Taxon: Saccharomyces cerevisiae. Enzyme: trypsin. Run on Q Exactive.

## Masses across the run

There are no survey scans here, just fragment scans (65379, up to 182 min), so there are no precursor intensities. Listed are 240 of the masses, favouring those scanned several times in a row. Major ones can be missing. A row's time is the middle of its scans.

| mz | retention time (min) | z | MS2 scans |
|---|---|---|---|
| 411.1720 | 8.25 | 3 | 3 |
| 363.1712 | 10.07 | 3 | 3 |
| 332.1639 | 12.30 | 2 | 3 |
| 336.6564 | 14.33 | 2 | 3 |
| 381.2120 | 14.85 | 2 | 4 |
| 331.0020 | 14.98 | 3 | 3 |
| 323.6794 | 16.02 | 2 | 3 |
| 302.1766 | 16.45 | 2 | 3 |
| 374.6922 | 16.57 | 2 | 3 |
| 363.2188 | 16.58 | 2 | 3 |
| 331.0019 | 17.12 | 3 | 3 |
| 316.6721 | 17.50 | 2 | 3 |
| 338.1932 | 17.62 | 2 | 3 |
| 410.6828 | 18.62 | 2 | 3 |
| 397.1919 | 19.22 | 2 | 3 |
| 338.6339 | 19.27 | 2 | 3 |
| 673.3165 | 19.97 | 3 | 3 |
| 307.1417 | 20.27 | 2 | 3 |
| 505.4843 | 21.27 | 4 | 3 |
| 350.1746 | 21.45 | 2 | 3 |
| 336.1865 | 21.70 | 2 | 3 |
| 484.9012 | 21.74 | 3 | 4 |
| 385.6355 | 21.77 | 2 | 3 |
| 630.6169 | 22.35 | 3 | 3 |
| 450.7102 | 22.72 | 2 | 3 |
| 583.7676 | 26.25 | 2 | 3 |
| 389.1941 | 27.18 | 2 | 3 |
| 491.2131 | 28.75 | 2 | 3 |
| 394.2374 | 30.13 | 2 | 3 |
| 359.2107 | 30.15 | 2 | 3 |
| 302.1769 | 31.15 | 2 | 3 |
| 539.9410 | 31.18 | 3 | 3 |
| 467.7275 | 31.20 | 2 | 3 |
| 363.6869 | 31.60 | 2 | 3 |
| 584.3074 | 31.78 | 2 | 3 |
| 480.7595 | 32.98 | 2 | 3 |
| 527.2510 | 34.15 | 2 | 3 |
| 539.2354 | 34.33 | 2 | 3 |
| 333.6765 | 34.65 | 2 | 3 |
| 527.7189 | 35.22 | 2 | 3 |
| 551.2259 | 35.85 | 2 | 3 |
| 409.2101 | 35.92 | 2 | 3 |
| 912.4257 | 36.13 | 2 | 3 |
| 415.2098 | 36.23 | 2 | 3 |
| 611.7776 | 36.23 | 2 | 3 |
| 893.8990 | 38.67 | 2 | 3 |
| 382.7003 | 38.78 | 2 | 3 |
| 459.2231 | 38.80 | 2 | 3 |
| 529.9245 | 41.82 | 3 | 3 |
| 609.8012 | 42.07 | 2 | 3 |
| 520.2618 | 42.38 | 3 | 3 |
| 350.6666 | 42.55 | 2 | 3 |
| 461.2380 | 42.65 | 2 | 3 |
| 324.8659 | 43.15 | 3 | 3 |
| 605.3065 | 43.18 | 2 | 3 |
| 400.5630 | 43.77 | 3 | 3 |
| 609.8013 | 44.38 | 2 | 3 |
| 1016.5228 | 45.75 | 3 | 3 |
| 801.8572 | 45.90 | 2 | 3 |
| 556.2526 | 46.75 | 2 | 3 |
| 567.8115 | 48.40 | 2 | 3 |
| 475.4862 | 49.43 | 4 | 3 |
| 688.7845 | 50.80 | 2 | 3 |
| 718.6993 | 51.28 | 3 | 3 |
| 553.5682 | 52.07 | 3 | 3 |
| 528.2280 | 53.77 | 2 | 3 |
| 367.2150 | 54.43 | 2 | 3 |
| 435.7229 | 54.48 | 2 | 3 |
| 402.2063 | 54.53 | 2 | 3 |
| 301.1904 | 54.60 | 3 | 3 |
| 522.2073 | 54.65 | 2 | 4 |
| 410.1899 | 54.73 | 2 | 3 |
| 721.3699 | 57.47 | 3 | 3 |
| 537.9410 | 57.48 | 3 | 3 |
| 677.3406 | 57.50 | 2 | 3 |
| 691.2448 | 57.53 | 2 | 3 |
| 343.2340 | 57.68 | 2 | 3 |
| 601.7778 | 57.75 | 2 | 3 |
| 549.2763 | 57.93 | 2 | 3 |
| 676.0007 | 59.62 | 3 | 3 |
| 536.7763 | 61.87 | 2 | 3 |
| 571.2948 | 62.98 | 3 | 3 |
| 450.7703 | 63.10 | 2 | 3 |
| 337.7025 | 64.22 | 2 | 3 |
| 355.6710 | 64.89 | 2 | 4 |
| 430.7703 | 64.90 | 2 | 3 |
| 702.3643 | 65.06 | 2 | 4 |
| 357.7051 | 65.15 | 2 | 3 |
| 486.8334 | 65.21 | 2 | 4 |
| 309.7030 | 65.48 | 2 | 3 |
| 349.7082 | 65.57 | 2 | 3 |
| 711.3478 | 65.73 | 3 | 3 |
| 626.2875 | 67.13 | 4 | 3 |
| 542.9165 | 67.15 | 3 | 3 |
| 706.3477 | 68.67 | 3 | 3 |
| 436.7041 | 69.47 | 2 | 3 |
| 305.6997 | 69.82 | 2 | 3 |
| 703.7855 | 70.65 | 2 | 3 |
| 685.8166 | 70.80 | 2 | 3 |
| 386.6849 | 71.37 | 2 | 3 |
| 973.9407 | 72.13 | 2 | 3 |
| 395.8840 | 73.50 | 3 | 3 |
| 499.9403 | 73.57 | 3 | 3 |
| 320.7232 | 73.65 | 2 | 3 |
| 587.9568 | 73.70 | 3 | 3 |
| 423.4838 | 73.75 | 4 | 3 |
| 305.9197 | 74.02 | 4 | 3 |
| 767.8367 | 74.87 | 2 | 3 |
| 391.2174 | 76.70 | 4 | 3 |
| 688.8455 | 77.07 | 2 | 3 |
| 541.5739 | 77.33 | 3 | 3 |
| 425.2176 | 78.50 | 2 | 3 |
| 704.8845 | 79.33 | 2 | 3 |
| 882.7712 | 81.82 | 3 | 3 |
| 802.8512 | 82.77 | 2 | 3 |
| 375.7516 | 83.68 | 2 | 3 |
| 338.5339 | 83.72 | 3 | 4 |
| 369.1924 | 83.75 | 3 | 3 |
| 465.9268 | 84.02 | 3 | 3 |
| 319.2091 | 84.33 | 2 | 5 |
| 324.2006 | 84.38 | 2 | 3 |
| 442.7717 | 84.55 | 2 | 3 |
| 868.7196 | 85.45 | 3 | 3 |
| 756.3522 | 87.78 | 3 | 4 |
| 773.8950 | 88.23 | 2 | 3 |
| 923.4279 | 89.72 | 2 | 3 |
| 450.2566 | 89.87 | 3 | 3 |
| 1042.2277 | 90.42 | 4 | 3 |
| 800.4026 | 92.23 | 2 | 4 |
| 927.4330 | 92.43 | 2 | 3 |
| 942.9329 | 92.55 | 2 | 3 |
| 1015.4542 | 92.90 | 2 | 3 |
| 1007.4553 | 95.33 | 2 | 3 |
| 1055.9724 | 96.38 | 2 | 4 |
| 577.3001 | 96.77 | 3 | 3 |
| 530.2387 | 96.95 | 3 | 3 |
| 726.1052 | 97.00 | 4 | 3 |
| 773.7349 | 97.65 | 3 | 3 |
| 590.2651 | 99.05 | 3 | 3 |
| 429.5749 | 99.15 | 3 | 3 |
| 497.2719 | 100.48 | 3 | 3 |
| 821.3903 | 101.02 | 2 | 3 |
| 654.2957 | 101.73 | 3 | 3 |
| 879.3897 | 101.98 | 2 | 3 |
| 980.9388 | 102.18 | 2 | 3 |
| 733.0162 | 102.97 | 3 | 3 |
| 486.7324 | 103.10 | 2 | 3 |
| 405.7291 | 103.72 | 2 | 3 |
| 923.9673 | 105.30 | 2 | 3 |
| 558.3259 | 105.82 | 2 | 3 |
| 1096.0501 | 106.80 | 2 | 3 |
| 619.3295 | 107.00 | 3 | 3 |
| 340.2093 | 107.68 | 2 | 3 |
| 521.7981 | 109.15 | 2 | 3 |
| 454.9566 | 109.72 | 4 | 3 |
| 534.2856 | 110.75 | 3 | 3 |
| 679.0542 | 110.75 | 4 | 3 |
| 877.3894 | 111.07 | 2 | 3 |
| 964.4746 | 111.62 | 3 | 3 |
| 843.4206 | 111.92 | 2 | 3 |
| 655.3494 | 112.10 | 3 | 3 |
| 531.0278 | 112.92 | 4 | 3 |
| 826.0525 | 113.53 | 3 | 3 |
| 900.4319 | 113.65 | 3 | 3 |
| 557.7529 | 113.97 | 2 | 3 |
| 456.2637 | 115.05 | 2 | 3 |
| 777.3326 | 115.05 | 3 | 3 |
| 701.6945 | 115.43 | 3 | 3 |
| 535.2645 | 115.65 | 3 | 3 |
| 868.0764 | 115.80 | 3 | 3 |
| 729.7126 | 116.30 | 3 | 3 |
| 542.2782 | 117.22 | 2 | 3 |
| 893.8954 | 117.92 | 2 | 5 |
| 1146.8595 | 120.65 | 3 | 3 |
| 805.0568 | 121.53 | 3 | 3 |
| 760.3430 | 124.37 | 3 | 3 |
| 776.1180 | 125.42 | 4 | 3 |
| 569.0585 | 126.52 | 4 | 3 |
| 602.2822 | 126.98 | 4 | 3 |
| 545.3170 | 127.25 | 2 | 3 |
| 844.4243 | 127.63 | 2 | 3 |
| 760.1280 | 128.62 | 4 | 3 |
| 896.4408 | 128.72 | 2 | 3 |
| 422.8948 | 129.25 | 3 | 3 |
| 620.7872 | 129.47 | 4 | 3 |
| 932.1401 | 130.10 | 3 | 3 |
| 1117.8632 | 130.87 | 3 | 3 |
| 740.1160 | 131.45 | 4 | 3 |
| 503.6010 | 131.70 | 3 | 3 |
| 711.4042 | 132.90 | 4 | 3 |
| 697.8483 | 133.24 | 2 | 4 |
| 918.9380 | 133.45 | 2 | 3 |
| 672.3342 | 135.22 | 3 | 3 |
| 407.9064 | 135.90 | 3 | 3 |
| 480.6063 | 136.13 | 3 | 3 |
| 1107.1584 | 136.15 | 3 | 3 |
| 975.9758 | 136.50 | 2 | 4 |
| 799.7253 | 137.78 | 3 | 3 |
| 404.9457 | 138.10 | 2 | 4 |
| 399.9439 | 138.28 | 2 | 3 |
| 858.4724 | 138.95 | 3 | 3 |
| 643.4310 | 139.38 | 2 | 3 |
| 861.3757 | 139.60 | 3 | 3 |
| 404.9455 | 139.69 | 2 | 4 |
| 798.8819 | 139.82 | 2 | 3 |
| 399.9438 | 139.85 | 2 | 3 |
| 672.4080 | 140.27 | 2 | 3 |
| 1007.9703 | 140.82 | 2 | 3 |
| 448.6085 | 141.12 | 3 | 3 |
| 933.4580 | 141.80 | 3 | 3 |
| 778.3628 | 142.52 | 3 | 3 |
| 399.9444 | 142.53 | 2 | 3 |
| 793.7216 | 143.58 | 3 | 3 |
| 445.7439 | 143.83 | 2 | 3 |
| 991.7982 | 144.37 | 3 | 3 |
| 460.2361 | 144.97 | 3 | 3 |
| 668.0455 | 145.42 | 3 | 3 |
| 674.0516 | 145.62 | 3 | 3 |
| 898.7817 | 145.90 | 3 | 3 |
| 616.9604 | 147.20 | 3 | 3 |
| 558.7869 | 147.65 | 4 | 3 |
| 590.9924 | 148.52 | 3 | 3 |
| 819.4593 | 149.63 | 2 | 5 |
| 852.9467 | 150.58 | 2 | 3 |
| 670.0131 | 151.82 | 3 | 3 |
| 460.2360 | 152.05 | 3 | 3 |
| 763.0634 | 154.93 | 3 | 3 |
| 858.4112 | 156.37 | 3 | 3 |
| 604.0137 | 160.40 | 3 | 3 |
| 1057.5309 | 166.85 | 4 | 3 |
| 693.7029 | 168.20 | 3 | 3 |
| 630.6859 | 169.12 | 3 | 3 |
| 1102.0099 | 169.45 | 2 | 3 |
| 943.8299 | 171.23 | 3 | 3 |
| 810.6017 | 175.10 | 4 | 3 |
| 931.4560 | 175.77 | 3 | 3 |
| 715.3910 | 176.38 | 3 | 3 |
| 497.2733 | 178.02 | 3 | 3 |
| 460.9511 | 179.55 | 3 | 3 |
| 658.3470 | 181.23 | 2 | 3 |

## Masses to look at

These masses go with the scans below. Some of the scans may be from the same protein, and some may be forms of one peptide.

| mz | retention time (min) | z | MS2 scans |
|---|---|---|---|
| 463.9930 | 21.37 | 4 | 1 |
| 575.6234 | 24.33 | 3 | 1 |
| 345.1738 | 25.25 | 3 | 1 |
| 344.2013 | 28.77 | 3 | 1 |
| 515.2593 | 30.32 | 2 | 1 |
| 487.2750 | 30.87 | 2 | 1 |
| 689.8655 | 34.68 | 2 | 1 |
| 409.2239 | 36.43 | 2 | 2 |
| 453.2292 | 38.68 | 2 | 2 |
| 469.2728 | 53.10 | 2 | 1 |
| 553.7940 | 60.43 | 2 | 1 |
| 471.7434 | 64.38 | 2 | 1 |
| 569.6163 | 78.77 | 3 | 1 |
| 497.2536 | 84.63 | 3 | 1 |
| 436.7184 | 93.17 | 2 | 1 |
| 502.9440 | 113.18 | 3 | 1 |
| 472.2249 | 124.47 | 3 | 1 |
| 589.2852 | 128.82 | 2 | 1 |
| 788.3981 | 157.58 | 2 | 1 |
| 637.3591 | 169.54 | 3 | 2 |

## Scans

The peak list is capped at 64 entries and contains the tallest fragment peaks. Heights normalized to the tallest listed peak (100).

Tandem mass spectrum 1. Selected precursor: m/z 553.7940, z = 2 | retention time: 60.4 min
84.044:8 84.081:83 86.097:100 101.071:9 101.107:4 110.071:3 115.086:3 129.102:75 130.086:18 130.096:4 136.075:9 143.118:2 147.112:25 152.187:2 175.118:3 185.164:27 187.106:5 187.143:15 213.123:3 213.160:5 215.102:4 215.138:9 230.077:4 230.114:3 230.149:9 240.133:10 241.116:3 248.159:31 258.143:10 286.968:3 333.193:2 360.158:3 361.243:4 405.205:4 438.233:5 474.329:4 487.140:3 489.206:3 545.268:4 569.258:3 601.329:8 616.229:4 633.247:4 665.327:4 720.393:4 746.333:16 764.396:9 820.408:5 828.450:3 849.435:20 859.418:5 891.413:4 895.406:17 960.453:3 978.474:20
ID: KEEMDLITK (confidence 99%)
Source protein: Obg-like ATPase 1 (OLA1, P38219)
Peak identities: [(84.04, "E-H2O immonium"), (84.08, "K-NH3 immonium"), (86.10, "L/I immonium"), (101.11, "a1"), (129.10, "y1-H2O"), (130.09, "y1-NH3"), (147.11, "y1"), (187.14, "int. IT-CO"), (215.14, "int. IT"), (230.15, "a2"), (240.13, "b2-H2O"), (241.12, "b2-NH3"), (248.16, "y2"), (258.14, "b2"), (360.16, "int. MDL"), (361.24, "y3"), (474.33, "y4"), (616.23, "b5-NH3"), (633.25, "b5"), (720.39, "y6"), (746.33, "b6"), (849.44, "y7"), (859.42, "b7"), (978.47, "y8")]

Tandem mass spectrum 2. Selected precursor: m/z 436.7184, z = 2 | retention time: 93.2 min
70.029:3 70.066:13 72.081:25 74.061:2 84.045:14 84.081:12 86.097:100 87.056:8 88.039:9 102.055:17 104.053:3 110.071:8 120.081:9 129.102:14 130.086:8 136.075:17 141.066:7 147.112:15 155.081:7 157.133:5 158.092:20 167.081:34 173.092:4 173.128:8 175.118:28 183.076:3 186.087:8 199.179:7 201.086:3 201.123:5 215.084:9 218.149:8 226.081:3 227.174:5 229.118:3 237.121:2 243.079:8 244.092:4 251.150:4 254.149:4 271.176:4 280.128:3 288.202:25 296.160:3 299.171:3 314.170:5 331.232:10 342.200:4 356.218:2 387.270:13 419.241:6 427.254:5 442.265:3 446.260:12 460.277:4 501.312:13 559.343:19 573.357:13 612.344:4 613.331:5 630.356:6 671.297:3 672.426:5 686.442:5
ID: [-17.0265]-QMENVLR (confidence 99%)
Source protein: Eukaryotic translation initiation factor 2 subunit beta (SUI3, P09064)
Peak identities: [(72.08, "V immonium"), (84.05, "a1"), (86.10, "L/I immonium"), (87.06, "N immonium"), (102.06, "E immonium"), (104.05, "M immonium"), (158.09, "y1-NH3"), (175.12, "y1"), (215.08, "a2"), (226.08, "int. EN-H2O"), (243.08, "b2"), (244.09, "int. EN"), (271.18, "y2-NH3"), (288.20, "y2"), (387.27, "y3"), (501.31, "y4"), (612.34, "y5-H2O"), (613.33, "y5-NH3"), (630.36, "y5")]

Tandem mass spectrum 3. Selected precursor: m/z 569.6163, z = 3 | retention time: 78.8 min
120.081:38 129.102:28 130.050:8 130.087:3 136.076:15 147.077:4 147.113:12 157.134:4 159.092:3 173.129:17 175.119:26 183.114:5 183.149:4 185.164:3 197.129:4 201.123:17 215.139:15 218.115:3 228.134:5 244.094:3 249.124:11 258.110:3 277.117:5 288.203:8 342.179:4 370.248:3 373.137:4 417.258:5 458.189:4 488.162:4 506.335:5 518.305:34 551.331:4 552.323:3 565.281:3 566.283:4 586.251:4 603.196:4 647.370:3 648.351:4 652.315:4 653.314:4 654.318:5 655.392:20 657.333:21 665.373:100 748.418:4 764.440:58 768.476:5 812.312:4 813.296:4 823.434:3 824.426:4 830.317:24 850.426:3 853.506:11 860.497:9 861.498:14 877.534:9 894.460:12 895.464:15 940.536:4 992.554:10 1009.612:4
ID: LNDDQEDIVFTK[+114.0429]R (confidence 90%)
Source protein: Protein DSE1 (DSE1, P40077)
Peak identities: [(120.08, "F immonium"), (175.12, "y1"), (228.13, "b2"), (244.09, "int. DQ"), (249.12, "int. FT"), (258.11, "int. QE"), (373.14, "int. DQE"), (417.26, "y2"), (458.19, "b4"), (488.16, "int. DDQE"), (518.31, "y3"), (586.25, "b5"), (648.35, "y4-NH3"), (665.37, "y4"), (764.44, "y5"), (812.31, "b7-H2O"), (813.30, "b7-NH3"), (830.32, "b7"), (860.50, "y6-NH3"), (877.53, "y6"), (992.55, "y7")]

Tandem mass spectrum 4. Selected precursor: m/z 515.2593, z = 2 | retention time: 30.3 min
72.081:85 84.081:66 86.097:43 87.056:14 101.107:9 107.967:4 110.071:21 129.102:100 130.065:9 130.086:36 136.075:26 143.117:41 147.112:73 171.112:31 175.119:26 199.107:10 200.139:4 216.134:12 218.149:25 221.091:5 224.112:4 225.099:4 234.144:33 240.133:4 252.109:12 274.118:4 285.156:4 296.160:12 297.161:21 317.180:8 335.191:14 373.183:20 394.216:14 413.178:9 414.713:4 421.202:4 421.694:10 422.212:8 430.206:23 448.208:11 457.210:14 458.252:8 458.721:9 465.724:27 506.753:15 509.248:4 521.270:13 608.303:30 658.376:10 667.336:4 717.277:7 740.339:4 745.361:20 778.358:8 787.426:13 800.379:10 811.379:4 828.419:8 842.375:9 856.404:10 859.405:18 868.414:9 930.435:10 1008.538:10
ID: VANHSWTSK (confidence 99%)
Source protein: Obg-like ATPase 1 (OLA1, P38219)
Peak identities: [(72.08, "V immonium"), (84.08, "K-NH3 immonium"), (87.06, "N immonium"), (101.11, "K immonium"), (110.07, "H immonium"), (129.10, "y1-H2O"), (130.09, "y1-NH3"), (143.12, "a2"), (147.11, "y1"), (171.11, "b2"), (216.13, "y2-H2O"), (224.11, "int. NH-CO"), (225.10, "int. HS"), (234.14, "y2"), (252.11, "int. NH"), (274.12, "int. SW"), (285.16, "b3"), (317.18, "y3-H2O"), (335.19, "y3"), (373.18, "y6^2"), (394.22, "a4"), (421.20, "y7-H2O^2"), (421.69, "y7-NH3^2"), (422.21, "b4"), (430.21, "y7^2"), (457.21, "y8-NH3^2"), (465.72, "y8^2"), (509.25, "b5"), (521.27, "y4"), (608.30, "y5"), (745.36, "y6"), (778.36, "b7-H2O"), (842.38, "y7-NH3"), (859.41, "y7"), (930.44, "y8")]

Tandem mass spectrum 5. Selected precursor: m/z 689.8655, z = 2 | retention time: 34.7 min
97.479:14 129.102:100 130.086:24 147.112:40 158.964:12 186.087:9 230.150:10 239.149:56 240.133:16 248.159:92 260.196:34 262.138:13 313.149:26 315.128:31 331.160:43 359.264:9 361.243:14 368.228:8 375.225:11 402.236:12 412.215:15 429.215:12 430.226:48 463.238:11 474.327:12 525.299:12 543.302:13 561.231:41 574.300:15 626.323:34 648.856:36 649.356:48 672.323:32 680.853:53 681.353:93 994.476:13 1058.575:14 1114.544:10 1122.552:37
Against scan 1, this peptide measures about 272.14 Da heavier. The peaks in common include that scan's y1, y2, y3 and y4.
ID: QKKEEM[+15.9949]DLITK (confidence 99%)
Source protein: Obg-like ATPase 1 (OLA1, P38219)
Peak identities: [(129.10, "y1-H2O"), (130.09, "y1-NH3"), (147.11, "y1"), (230.15, "y2-H2O"), (239.15, "b2-H2O"), (240.13, "b2-NH3"), (248.16, "y2"), (361.24, "y3"), (368.23, "b3-NH3"), (474.33, "y4"), (680.85, "p-H2O^2"), (681.35, "p-NH3^2"), (994.48, "y8"), (1058.58, "y9-CH4SO"), (1114.54, "b9-NH3")]

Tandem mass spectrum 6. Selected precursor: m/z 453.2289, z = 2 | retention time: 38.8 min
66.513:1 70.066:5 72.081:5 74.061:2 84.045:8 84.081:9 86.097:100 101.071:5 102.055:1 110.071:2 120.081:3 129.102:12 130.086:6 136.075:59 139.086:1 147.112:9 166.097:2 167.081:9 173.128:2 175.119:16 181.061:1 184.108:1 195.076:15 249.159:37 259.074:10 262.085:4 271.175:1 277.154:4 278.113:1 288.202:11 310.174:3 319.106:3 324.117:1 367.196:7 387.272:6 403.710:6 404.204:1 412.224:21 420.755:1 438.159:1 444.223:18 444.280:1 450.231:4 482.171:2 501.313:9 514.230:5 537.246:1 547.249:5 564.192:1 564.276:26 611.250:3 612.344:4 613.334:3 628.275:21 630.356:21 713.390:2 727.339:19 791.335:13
Relative to scan 2, this peptide measures about 33.02 Da heavier. The peaks in common include that scan's y1, y2, y3, y4 and y5.
ID: QM[+15.9949]ENVLR (confidence 99%)
Source protein: Eukaryotic translation initiation factor 2 subunit beta (SUI3, P09064)
Peak identities: [(72.08, "V immonium"), (84.05, "E-H2O immonium"), (86.10, "L/I immonium"), (101.07, "a1"), (102.06, "E immonium"), (175.12, "y1"), (259.07, "b2-NH3"), (271.18, "y2-NH3"), (288.20, "y2"), (387.27, "y3"), (444.22, "p-H2O^2"), (501.31, "y4"), (612.34, "y5-H2O"), (613.33, "y5-NH3"), (630.36, "y5"), (713.39, "y6-CH4SO")]

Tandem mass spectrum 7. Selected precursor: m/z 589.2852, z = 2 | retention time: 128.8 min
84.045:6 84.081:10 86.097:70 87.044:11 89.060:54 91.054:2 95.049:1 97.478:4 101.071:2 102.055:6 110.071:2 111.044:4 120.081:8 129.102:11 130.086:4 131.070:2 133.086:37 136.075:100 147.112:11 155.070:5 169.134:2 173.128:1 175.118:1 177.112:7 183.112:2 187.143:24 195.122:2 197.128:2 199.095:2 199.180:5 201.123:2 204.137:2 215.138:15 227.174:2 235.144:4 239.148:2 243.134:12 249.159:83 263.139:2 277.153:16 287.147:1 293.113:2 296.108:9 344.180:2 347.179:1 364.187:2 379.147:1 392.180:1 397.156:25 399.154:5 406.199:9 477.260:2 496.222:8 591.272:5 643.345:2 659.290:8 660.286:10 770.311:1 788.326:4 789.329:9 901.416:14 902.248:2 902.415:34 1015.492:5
ID: YILEYVTC[+45.9877]K (confidence 99%)
Source protein: Eukaryotic translation initiation factor 2 subunit beta (SUI3, P09064)
Peak identities: [(84.05, "E-H2O immonium"), (84.08, "K-NH3 immonium"), (86.10, "L/I immonium"), (102.06, "E immonium"), (129.10, "y1-H2O"), (130.09, "y1-NH3"), (136.08, "Y immonium"), (147.11, "y1"), (173.13, "int. VT-CO"), (183.11, "int. VT-H2O"), (199.18, "int. IL-CO"), (201.12, "int. VT"), (215.14, "int. LE-CO"), (227.17, "int. IL"), (235.14, "int. YV-CO"), (243.13, "int. LE"), (249.16, "a2"), (263.14, "int. YV"), (277.15, "b2"), (293.11, "int. EY"), (296.11, "y2"), (364.19, "int. YVT"), (379.15, "y3-H2O"), (392.18, "int. EYV"), (397.16, "y3"), (406.20, "int. LEY"), (496.22, "y4"), (659.29, "y5"), (770.31, "y6-H2O"), (788.33, "y6"), (901.42, "y7")]

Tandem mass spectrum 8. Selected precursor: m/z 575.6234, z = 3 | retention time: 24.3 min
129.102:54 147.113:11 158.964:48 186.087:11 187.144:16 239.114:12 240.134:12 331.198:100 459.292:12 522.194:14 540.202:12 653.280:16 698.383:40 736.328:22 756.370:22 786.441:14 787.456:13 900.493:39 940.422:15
ID: ITHGDETANAQQKPSK (confidence 90%)
Source protein: Transcriptional regulatory protein DOT6 (DOT6, P40059)
Peak identities: [(129.10, "y1-H2O"), (147.11, "y1"), (186.09, "int. AN"), (187.14, "a2"), (239.11, "int. TH"), (331.20, "y3"), (459.29, "y4"), (653.28, "b6"), (698.38, "y6-NH3"), (736.33, "b7-H2O"), (786.44, "y7"), (900.49, "y8")]

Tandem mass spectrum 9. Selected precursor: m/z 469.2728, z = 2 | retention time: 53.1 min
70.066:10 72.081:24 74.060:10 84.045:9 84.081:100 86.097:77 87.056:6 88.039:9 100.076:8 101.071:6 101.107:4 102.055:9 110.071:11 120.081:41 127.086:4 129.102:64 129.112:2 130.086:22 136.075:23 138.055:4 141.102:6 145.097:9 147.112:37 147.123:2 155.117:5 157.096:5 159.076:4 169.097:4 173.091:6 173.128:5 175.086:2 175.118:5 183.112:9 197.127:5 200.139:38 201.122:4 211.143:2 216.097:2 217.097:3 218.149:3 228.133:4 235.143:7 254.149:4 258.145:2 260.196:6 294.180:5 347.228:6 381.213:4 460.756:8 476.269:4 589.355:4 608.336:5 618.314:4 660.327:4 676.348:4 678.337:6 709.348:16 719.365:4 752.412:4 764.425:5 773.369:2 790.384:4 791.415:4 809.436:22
ID: KGYIESLK (confidence 99%)
Source protein: Protein DSE1 (DSE1, P40077)
Peak identities: [(84.05, "E-H2O immonium"), (84.08, "K-NH3 immonium"), (86.10, "L/I immonium"), (101.11, "a1"), (102.06, "E immonium"), (129.10, "y1-H2O"), (130.09, "y1-NH3"), (136.08, "Y immonium"), (147.11, "y1"), (169.10, "b2-NH3"), (260.20, "y2"), (347.23, "y3"), (460.76, "p-NH3^2"), (476.27, "y4"), (589.36, "y5"), (660.33, "b6-H2O"), (678.34, "b6"), (752.41, "y6"), (809.44, "y7")]

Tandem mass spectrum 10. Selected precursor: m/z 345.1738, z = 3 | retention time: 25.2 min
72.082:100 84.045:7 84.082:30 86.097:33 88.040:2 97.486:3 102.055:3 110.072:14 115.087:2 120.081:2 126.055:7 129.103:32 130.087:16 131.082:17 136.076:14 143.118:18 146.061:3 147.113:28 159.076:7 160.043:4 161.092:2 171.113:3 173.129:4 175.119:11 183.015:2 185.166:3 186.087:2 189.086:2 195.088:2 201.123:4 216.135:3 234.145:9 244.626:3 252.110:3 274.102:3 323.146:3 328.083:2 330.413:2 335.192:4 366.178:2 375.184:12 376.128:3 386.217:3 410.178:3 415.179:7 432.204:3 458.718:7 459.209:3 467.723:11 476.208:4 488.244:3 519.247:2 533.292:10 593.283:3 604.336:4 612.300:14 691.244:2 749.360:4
Relative to scan 4, the neutral mass is about 4.00 Da heavier. Recurring here: scan 4's b2, y1, y2 and y3. Shifted by that mass, divided by the ion's charge: that scan's y5 to 612.30, y6 to 749.36, y6^2 to 375.18, y7^2 to 432.20, y8^2 to 467.72.
ID: VANHSW[+3.9949]TSK (confidence 90%)
Source protein: Obg-like ATPase 1 (OLA1, P38219)
Peak identities: [(72.08, "V immonium"), (84.08, "K-NH3 immonium"), (110.07, "H immonium"), (129.10, "y1-H2O"), (130.09, "y1-NH3"), (143.12, "a2"), (147.11, "y1"), (161.09, "int. TS-CO"), (171.11, "b2"), (186.09, "int. AN"), (189.09, "int. TS"), (216.14, "y2-H2O"), (234.15, "y2"), (252.11, "int. NH"), (323.15, "int. ANH"), (335.19, "y3"), (366.18, "y6-H2O^2"), (375.18, "y6^2"), (410.18, "int. ANHS"), (432.20, "y7^2"), (458.72, "y8-H2O^2"), (459.21, "y8-NH3^2"), (467.72, "y8^2"), (612.30, "y5"), (749.36, "y6")]

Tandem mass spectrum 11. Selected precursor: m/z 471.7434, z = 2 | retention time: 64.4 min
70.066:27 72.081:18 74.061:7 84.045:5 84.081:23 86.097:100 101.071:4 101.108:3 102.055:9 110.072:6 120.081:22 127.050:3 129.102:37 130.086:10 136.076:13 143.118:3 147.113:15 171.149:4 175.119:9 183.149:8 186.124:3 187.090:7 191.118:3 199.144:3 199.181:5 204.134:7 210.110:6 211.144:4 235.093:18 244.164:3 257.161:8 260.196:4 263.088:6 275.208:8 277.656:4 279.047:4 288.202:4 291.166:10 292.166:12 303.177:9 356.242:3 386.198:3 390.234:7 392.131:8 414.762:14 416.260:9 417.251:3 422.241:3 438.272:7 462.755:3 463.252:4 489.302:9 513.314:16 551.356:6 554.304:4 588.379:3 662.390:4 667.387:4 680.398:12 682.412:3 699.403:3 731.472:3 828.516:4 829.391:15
ID: LC[+45.9877]EIYKK (confidence 99%)
Source protein: Obg-like ATPase 1 (OLA1, P38219)
Peak identities: [(84.05, "E-H2O immonium"), (84.08, "K-NH3 immonium"), (86.10, "L/I immonium"), (101.11, "K immonium"), (102.06, "E immonium"), (129.10, "y1-H2O"), (130.09, "y1-NH3"), (136.08, "Y immonium"), (147.11, "y1"), (235.09, "a2"), (263.09, "b2"), (275.21, "y2"), (392.13, "b3"), (438.27, "y3"), (551.36, "y4"), (662.39, "y5-H2O"), (680.40, "y5"), (829.39, "y6")]

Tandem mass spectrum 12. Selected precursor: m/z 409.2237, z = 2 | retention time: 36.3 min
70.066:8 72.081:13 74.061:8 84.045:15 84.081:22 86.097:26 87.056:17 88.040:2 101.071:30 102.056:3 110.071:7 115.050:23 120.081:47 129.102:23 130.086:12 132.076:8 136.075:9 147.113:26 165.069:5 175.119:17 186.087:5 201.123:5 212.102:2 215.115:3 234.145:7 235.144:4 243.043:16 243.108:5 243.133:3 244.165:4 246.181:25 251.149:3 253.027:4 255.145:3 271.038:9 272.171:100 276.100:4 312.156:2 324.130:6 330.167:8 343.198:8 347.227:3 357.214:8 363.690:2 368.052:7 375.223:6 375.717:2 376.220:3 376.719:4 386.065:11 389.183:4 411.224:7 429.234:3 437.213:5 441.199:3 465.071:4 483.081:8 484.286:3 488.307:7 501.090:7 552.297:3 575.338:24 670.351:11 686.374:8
ID: GGQSLEVK (confidence 99%)
Source protein: Obg-like ATPase 1 (OLA1, P38219)
Peak identities: [(72.08, "V immonium"), (84.05, "E-H2O immonium"), (84.08, "K-NH3 immonium"), (86.10, "L/I immonium"), (87.06, "a2"), (101.07, "Q immonium"), (102.06, "E immonium"), (115.05, "b2"), (129.10, "y1-H2O"), (130.09, "y1-NH3"), (147.11, "y1"), (215.12, "a3"), (243.11, "b3"), (246.18, "y2"), (312.16, "int. SLE-H2O"), (330.17, "int. SLE"), (343.20, "y6-H2O^2"), (357.21, "y3-H2O"), (375.22, "y3"), (429.23, "int. SLEV"), (488.31, "y4"), (575.34, "y5"), (686.37, "y6-NH3")]

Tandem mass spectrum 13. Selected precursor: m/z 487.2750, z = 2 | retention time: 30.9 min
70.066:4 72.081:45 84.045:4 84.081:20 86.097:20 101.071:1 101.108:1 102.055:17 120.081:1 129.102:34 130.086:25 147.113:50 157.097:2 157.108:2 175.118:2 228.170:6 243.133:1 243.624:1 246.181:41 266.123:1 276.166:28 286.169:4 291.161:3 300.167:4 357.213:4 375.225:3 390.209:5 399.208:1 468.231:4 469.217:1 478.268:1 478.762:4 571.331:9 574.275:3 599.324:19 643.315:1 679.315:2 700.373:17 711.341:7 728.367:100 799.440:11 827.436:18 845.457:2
Compared with scan 12, this peptide measures about 156.10 Da heavier. Shared peaks include that scan's y1, y2 and y3. Moved by the same mass: scan 12's b3 to 399.21 (b4 here).
ID: RGGQSLEVK (confidence 98%)
Source protein: Obg-like ATPase 1 (OLA1, P38219)
Peak identities: [(72.08, "V immonium"), (84.05, "E-H2O immonium"), (84.08, "K-NH3 immonium"), (86.10, "L/I immonium"), (101.07, "Q immonium"), (101.11, "K immonium"), (102.06, "E immonium"), (129.10, "y1-H2O"), (130.09, "y1-NH3"), (147.11, "y1"), (228.17, "y2-H2O"), (243.13, "int. LE"), (243.62, "b5^2"), (246.18, "y2"), (291.16, "b6-H2O^2"), (300.17, "b6^2"), (357.21, "y3-H2O"), (375.23, "y3"), (399.21, "b4"), (468.23, "b5-H2O"), (469.22, "b5-NH3"), (478.27, "p-H2O^2"), (478.76, "p-NH3^2"), (571.33, "a6"), (599.32, "b6"), (700.37, "a7"), (711.34, "b7-NH3"), (728.37, "b7"), (799.44, "a8"), (827.44, "b8")]

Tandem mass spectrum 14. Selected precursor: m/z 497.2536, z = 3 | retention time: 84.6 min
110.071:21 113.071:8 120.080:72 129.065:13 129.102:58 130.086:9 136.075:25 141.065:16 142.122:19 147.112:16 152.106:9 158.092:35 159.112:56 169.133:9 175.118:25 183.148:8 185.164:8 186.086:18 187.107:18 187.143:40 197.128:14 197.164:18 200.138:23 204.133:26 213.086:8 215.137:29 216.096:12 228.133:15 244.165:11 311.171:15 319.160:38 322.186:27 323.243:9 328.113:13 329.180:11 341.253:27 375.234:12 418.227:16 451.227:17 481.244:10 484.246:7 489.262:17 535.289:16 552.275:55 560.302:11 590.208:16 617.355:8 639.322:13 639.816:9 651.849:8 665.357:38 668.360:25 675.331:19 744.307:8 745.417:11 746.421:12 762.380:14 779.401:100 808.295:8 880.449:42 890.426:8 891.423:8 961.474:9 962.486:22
ID: KVIPDDFDAAVN[+0.9840]GK (confidence 99%)
Source protein: Eukaryotic translation initiation factor 2 subunit beta (SUI3, P09064)
Peak identities: [(120.08, "F immonium"), (129.10, "y1-H2O"), (130.09, "y1-NH3"), (147.11, "y1"), (187.11, "y2-NH3"), (204.13, "y2"), (319.16, "y3"), (323.24, "b3-H2O"), (328.11, "int. PDD"), (341.25, "b3"), (418.23, "y4"), (489.26, "y5"), (560.30, "y6"), (590.21, "int. PDDFD"), (668.36, "b6"), (675.33, "y7")]

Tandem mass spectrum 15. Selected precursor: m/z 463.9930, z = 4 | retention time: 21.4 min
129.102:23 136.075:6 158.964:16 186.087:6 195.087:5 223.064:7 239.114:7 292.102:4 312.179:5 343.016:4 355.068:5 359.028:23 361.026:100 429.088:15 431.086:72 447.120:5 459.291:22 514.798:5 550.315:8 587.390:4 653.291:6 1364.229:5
Relative to scan 8, the neutral mass is about 128.09 Da heavier. Recurring here: that scan's b6. Moved by the same mass: that scan's y3 to 459.29 (y4 here), y4 to 587.39 (y5 here).
ID: ITHGDETANAQQKPSKK (confidence 90%)
Source protein: Transcriptional regulatory protein DOT6 (DOT6, P40059)
Peak identities: [(129.10, "y1-H2O"), (459.29, "y4"), (514.80, "y9^2"), (550.32, "y10^2"), (587.39, "y5"), (653.29, "b6")]

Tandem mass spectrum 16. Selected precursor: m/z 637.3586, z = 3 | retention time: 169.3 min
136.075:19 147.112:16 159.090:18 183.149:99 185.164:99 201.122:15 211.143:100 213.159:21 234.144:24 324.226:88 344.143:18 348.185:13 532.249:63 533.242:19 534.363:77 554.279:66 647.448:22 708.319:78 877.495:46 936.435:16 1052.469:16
ID: unknown

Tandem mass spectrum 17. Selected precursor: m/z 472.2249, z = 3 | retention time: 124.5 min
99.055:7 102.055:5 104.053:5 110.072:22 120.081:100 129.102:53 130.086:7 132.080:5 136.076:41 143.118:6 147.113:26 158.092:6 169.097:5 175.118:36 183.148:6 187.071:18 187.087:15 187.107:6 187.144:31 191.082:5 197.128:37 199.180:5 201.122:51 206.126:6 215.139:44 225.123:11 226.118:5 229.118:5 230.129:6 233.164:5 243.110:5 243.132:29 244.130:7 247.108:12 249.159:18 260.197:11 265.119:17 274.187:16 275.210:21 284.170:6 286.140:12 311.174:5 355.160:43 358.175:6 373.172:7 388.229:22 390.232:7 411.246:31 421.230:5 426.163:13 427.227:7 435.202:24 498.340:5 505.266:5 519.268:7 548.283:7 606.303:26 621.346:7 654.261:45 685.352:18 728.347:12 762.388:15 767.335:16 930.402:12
ID: ELIEYLC[+45.9877]DDKK (confidence 99%)
Source protein: Flap endonuclease 1 (RAD27, P26793)
Peak identities: [(102.06, "a1"), (129.10, "y1-H2O"), (130.09, "y1-NH3"), (136.08, "Y immonium"), (147.11, "y1"), (187.11, "y3-NH3^2"), (215.14, "a2"), (225.12, "b2-H2O"), (243.13, "b2"), (244.13, "y4-H2O^2"), (275.21, "y2"), (390.23, "y3"), (505.27, "y4"), (654.26, "y5"), (767.34, "y6"), (930.40, "y7")]

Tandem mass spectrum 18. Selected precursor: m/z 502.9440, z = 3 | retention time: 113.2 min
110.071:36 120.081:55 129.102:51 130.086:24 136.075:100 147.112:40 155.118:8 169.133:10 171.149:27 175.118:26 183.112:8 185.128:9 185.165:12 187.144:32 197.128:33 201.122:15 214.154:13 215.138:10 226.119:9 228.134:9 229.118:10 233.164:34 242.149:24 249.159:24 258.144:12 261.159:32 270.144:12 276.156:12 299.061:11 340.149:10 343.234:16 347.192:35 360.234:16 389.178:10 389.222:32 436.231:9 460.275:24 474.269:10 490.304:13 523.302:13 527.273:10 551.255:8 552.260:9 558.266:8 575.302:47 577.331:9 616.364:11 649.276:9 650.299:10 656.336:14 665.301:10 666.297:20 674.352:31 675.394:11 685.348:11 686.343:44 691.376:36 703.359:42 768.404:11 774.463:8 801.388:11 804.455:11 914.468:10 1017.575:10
ID: KTIFSNIQDIAEK (confidence 99%)
Source protein: Eukaryotic translation initiation factor 2 subunit beta (SUI3, P09064)
Peak identities: [(120.08, "F immonium"), (129.10, "y1-H2O"), (130.09, "y1-NH3"), (147.11, "y1"), (258.14, "y2-H2O"), (276.16, "y2"), (343.23, "b3"), (347.19, "y3"), (460.28, "y4"), (490.30, "b4"), (575.30, "y5"), (577.33, "b5"), (674.35, "b6-NH3"), (685.35, "y6-H2O"), (691.38, "b6"), (703.36, "y6"), (804.46, "b7")]

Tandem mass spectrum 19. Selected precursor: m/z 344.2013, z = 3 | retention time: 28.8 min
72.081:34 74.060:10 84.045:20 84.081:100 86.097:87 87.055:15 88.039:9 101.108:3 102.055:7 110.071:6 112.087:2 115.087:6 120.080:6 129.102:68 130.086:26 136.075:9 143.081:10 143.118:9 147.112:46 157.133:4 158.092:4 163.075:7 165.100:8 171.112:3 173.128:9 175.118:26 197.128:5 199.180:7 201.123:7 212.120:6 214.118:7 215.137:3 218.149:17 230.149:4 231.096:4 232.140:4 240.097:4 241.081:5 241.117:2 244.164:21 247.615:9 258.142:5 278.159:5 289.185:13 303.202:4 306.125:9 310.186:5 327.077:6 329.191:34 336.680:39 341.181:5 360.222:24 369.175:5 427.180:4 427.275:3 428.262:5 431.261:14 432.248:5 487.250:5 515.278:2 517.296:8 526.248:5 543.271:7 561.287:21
ID: TKEQLAAAAK (confidence 99%)
Source protein: Flap endonuclease 1 (RAD27, P26793)
Peak identities: [(74.06, "y1^2"), (84.05, "E-H2O immonium"), (84.08, "K-NH3 immonium"), (86.10, "L/I immonium"), (101.11, "K immonium"), (102.06, "E immonium"), (129.10, "y1-H2O"), (130.09, "y1-NH3"), (147.11, "y1"), (201.12, "y2-NH3"), (214.12, "int. AAA"), (218.15, "y2"), (230.15, "b2"), (289.19, "y3"), (341.18, "b3-H2O"), (360.22, "y4"), (431.26, "y5"), (487.25, "b4")]

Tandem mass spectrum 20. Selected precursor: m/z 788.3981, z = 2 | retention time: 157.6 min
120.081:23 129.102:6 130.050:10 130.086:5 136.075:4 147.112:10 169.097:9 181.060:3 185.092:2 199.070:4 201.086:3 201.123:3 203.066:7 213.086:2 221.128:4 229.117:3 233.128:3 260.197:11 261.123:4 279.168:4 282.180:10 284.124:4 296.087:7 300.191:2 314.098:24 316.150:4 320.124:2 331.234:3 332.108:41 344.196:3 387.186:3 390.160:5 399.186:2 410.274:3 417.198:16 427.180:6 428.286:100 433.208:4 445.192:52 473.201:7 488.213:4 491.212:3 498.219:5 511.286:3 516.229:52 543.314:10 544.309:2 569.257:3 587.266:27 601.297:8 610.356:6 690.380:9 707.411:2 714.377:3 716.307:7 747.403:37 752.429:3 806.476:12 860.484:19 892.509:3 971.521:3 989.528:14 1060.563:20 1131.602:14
ID: [+42.0106]-SSDLAAELGFDPALK (confidence 99%)
Source protein: Eukaryotic translation initiation factor 2 subunit beta (SUI3, P09064)
Peak identities: [(120.08, "F immonium"), (129.10, "y1-H2O"), (130.05, "b1"), (130.09, "y1-NH3"), (147.11, "y1"), (169.10, "int. PA"), (185.09, "int. DP-CO"), (199.07, "b2-H2O"), (201.09, "int. AE"), (201.12, "int. DL-CO"), (203.07, "int. SD"), (213.09, "int. DP"), (229.12, "int. DL"), (260.20, "y2"), (282.18, "int. PAL"), (284.12, "int. DPA"), (314.10, "b3-H2O"), (316.15, "int. SDL"), (320.12, "int. GFD"), (331.23, "y3"), (332.11, "b3"), (387.19, "int. SDLA"), (410.27, "y4-H2O"), (417.20, "a4"), (427.18, "b4-H2O"), (428.29, "y4"), (433.21, "int. LGFD"), (445.19, "b4"), (498.22, "b5-H2O"), (516.23, "b5"), (543.31, "y5"), (569.26, "b6-H2O"), (587.27, "b6"), (690.38, "y6"), (716.31, "b7"), (747.40, "y7"), (860.48, "y8"), (971.52, "y9-H2O"), (989.53, "y9"), (1060.56, "y10"), (1131.60, "y11")]

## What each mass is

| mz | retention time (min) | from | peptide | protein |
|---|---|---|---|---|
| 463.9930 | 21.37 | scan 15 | ITHGDETANAQQKPSKK | DOT6 |
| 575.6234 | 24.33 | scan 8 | ITHGDETANAQQKPSK | DOT6 |
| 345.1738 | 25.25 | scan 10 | VANHSW[+3.9949]TSK | OLA1 |
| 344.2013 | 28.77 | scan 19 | TKEQLAAAAK | RAD27 |
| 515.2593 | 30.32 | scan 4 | VANHSWTSK | OLA1 |
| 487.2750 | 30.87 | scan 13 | RGGQSLEVK | OLA1 |
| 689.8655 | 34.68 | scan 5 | QKKEEM[+15.9949]DLITK | OLA1 |
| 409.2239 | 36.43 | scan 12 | GGQSLEVK | OLA1 |
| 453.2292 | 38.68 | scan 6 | QM[+15.9949]ENVLR | SUI3 |
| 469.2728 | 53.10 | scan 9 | KGYIESLK | DSE1 |
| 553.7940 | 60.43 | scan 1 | KEEMDLITK | OLA1 |
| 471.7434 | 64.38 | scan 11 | LC[+45.9877]EIYKK | OLA1 |
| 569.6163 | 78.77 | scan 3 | LNDDQEDIVFTK[+114.0429]R | DSE1 |
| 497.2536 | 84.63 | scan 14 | KVIPDDFDAAVN[+0.9840]GK | SUI3 |
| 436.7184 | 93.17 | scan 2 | [-17.0265]-QMENVLR | SUI3 |
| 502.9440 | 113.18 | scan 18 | KTIFSNIQDIAEK | SUI3 |
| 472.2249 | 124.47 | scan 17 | ELIEYLC[+45.9877]DDKK | RAD27 |
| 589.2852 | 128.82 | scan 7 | YILEYVTC[+45.9877]K | SUI3 |
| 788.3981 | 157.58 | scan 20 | [+42.0106]-SSDLAAELGFDPALK | SUI3 |
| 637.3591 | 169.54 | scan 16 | no label | - |

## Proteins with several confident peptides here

- Scans 1, 4, 5, 10, 11, 12 and 13: 6 peptides of Obg-like ATPase 1 (OLA1, P38219). These scans cover residues 73-79, 173-192 and 203-211 of its 394 residues.
- Scans 2, 6, 7, 14, 18 and 20: 5 peptides of Eukaryotic translation initiation factor 2 subunit beta (SUI3, P09064). These scans cover residues 2-16, 23-36, 171-183, 221-227 and 229-237 of its 285 residues.
- Scans 3 and 9: 2 peptides of Protein DSE1 (DSE1, P40077). These scans cover residues 358-365 and 542-554 of its 573 residues.
- Scans 8 and 15: 2 peptides of Transcriptional regulatory protein DOT6 (DOT6, P40059). These scans cover residues 140-156 of its 670 residues.
- Scans 17 and 19: 2 peptides of Flap endonuclease 1 (RAD27, P26793). These scans cover residues 308-318 and 353-362 of its 382 residues.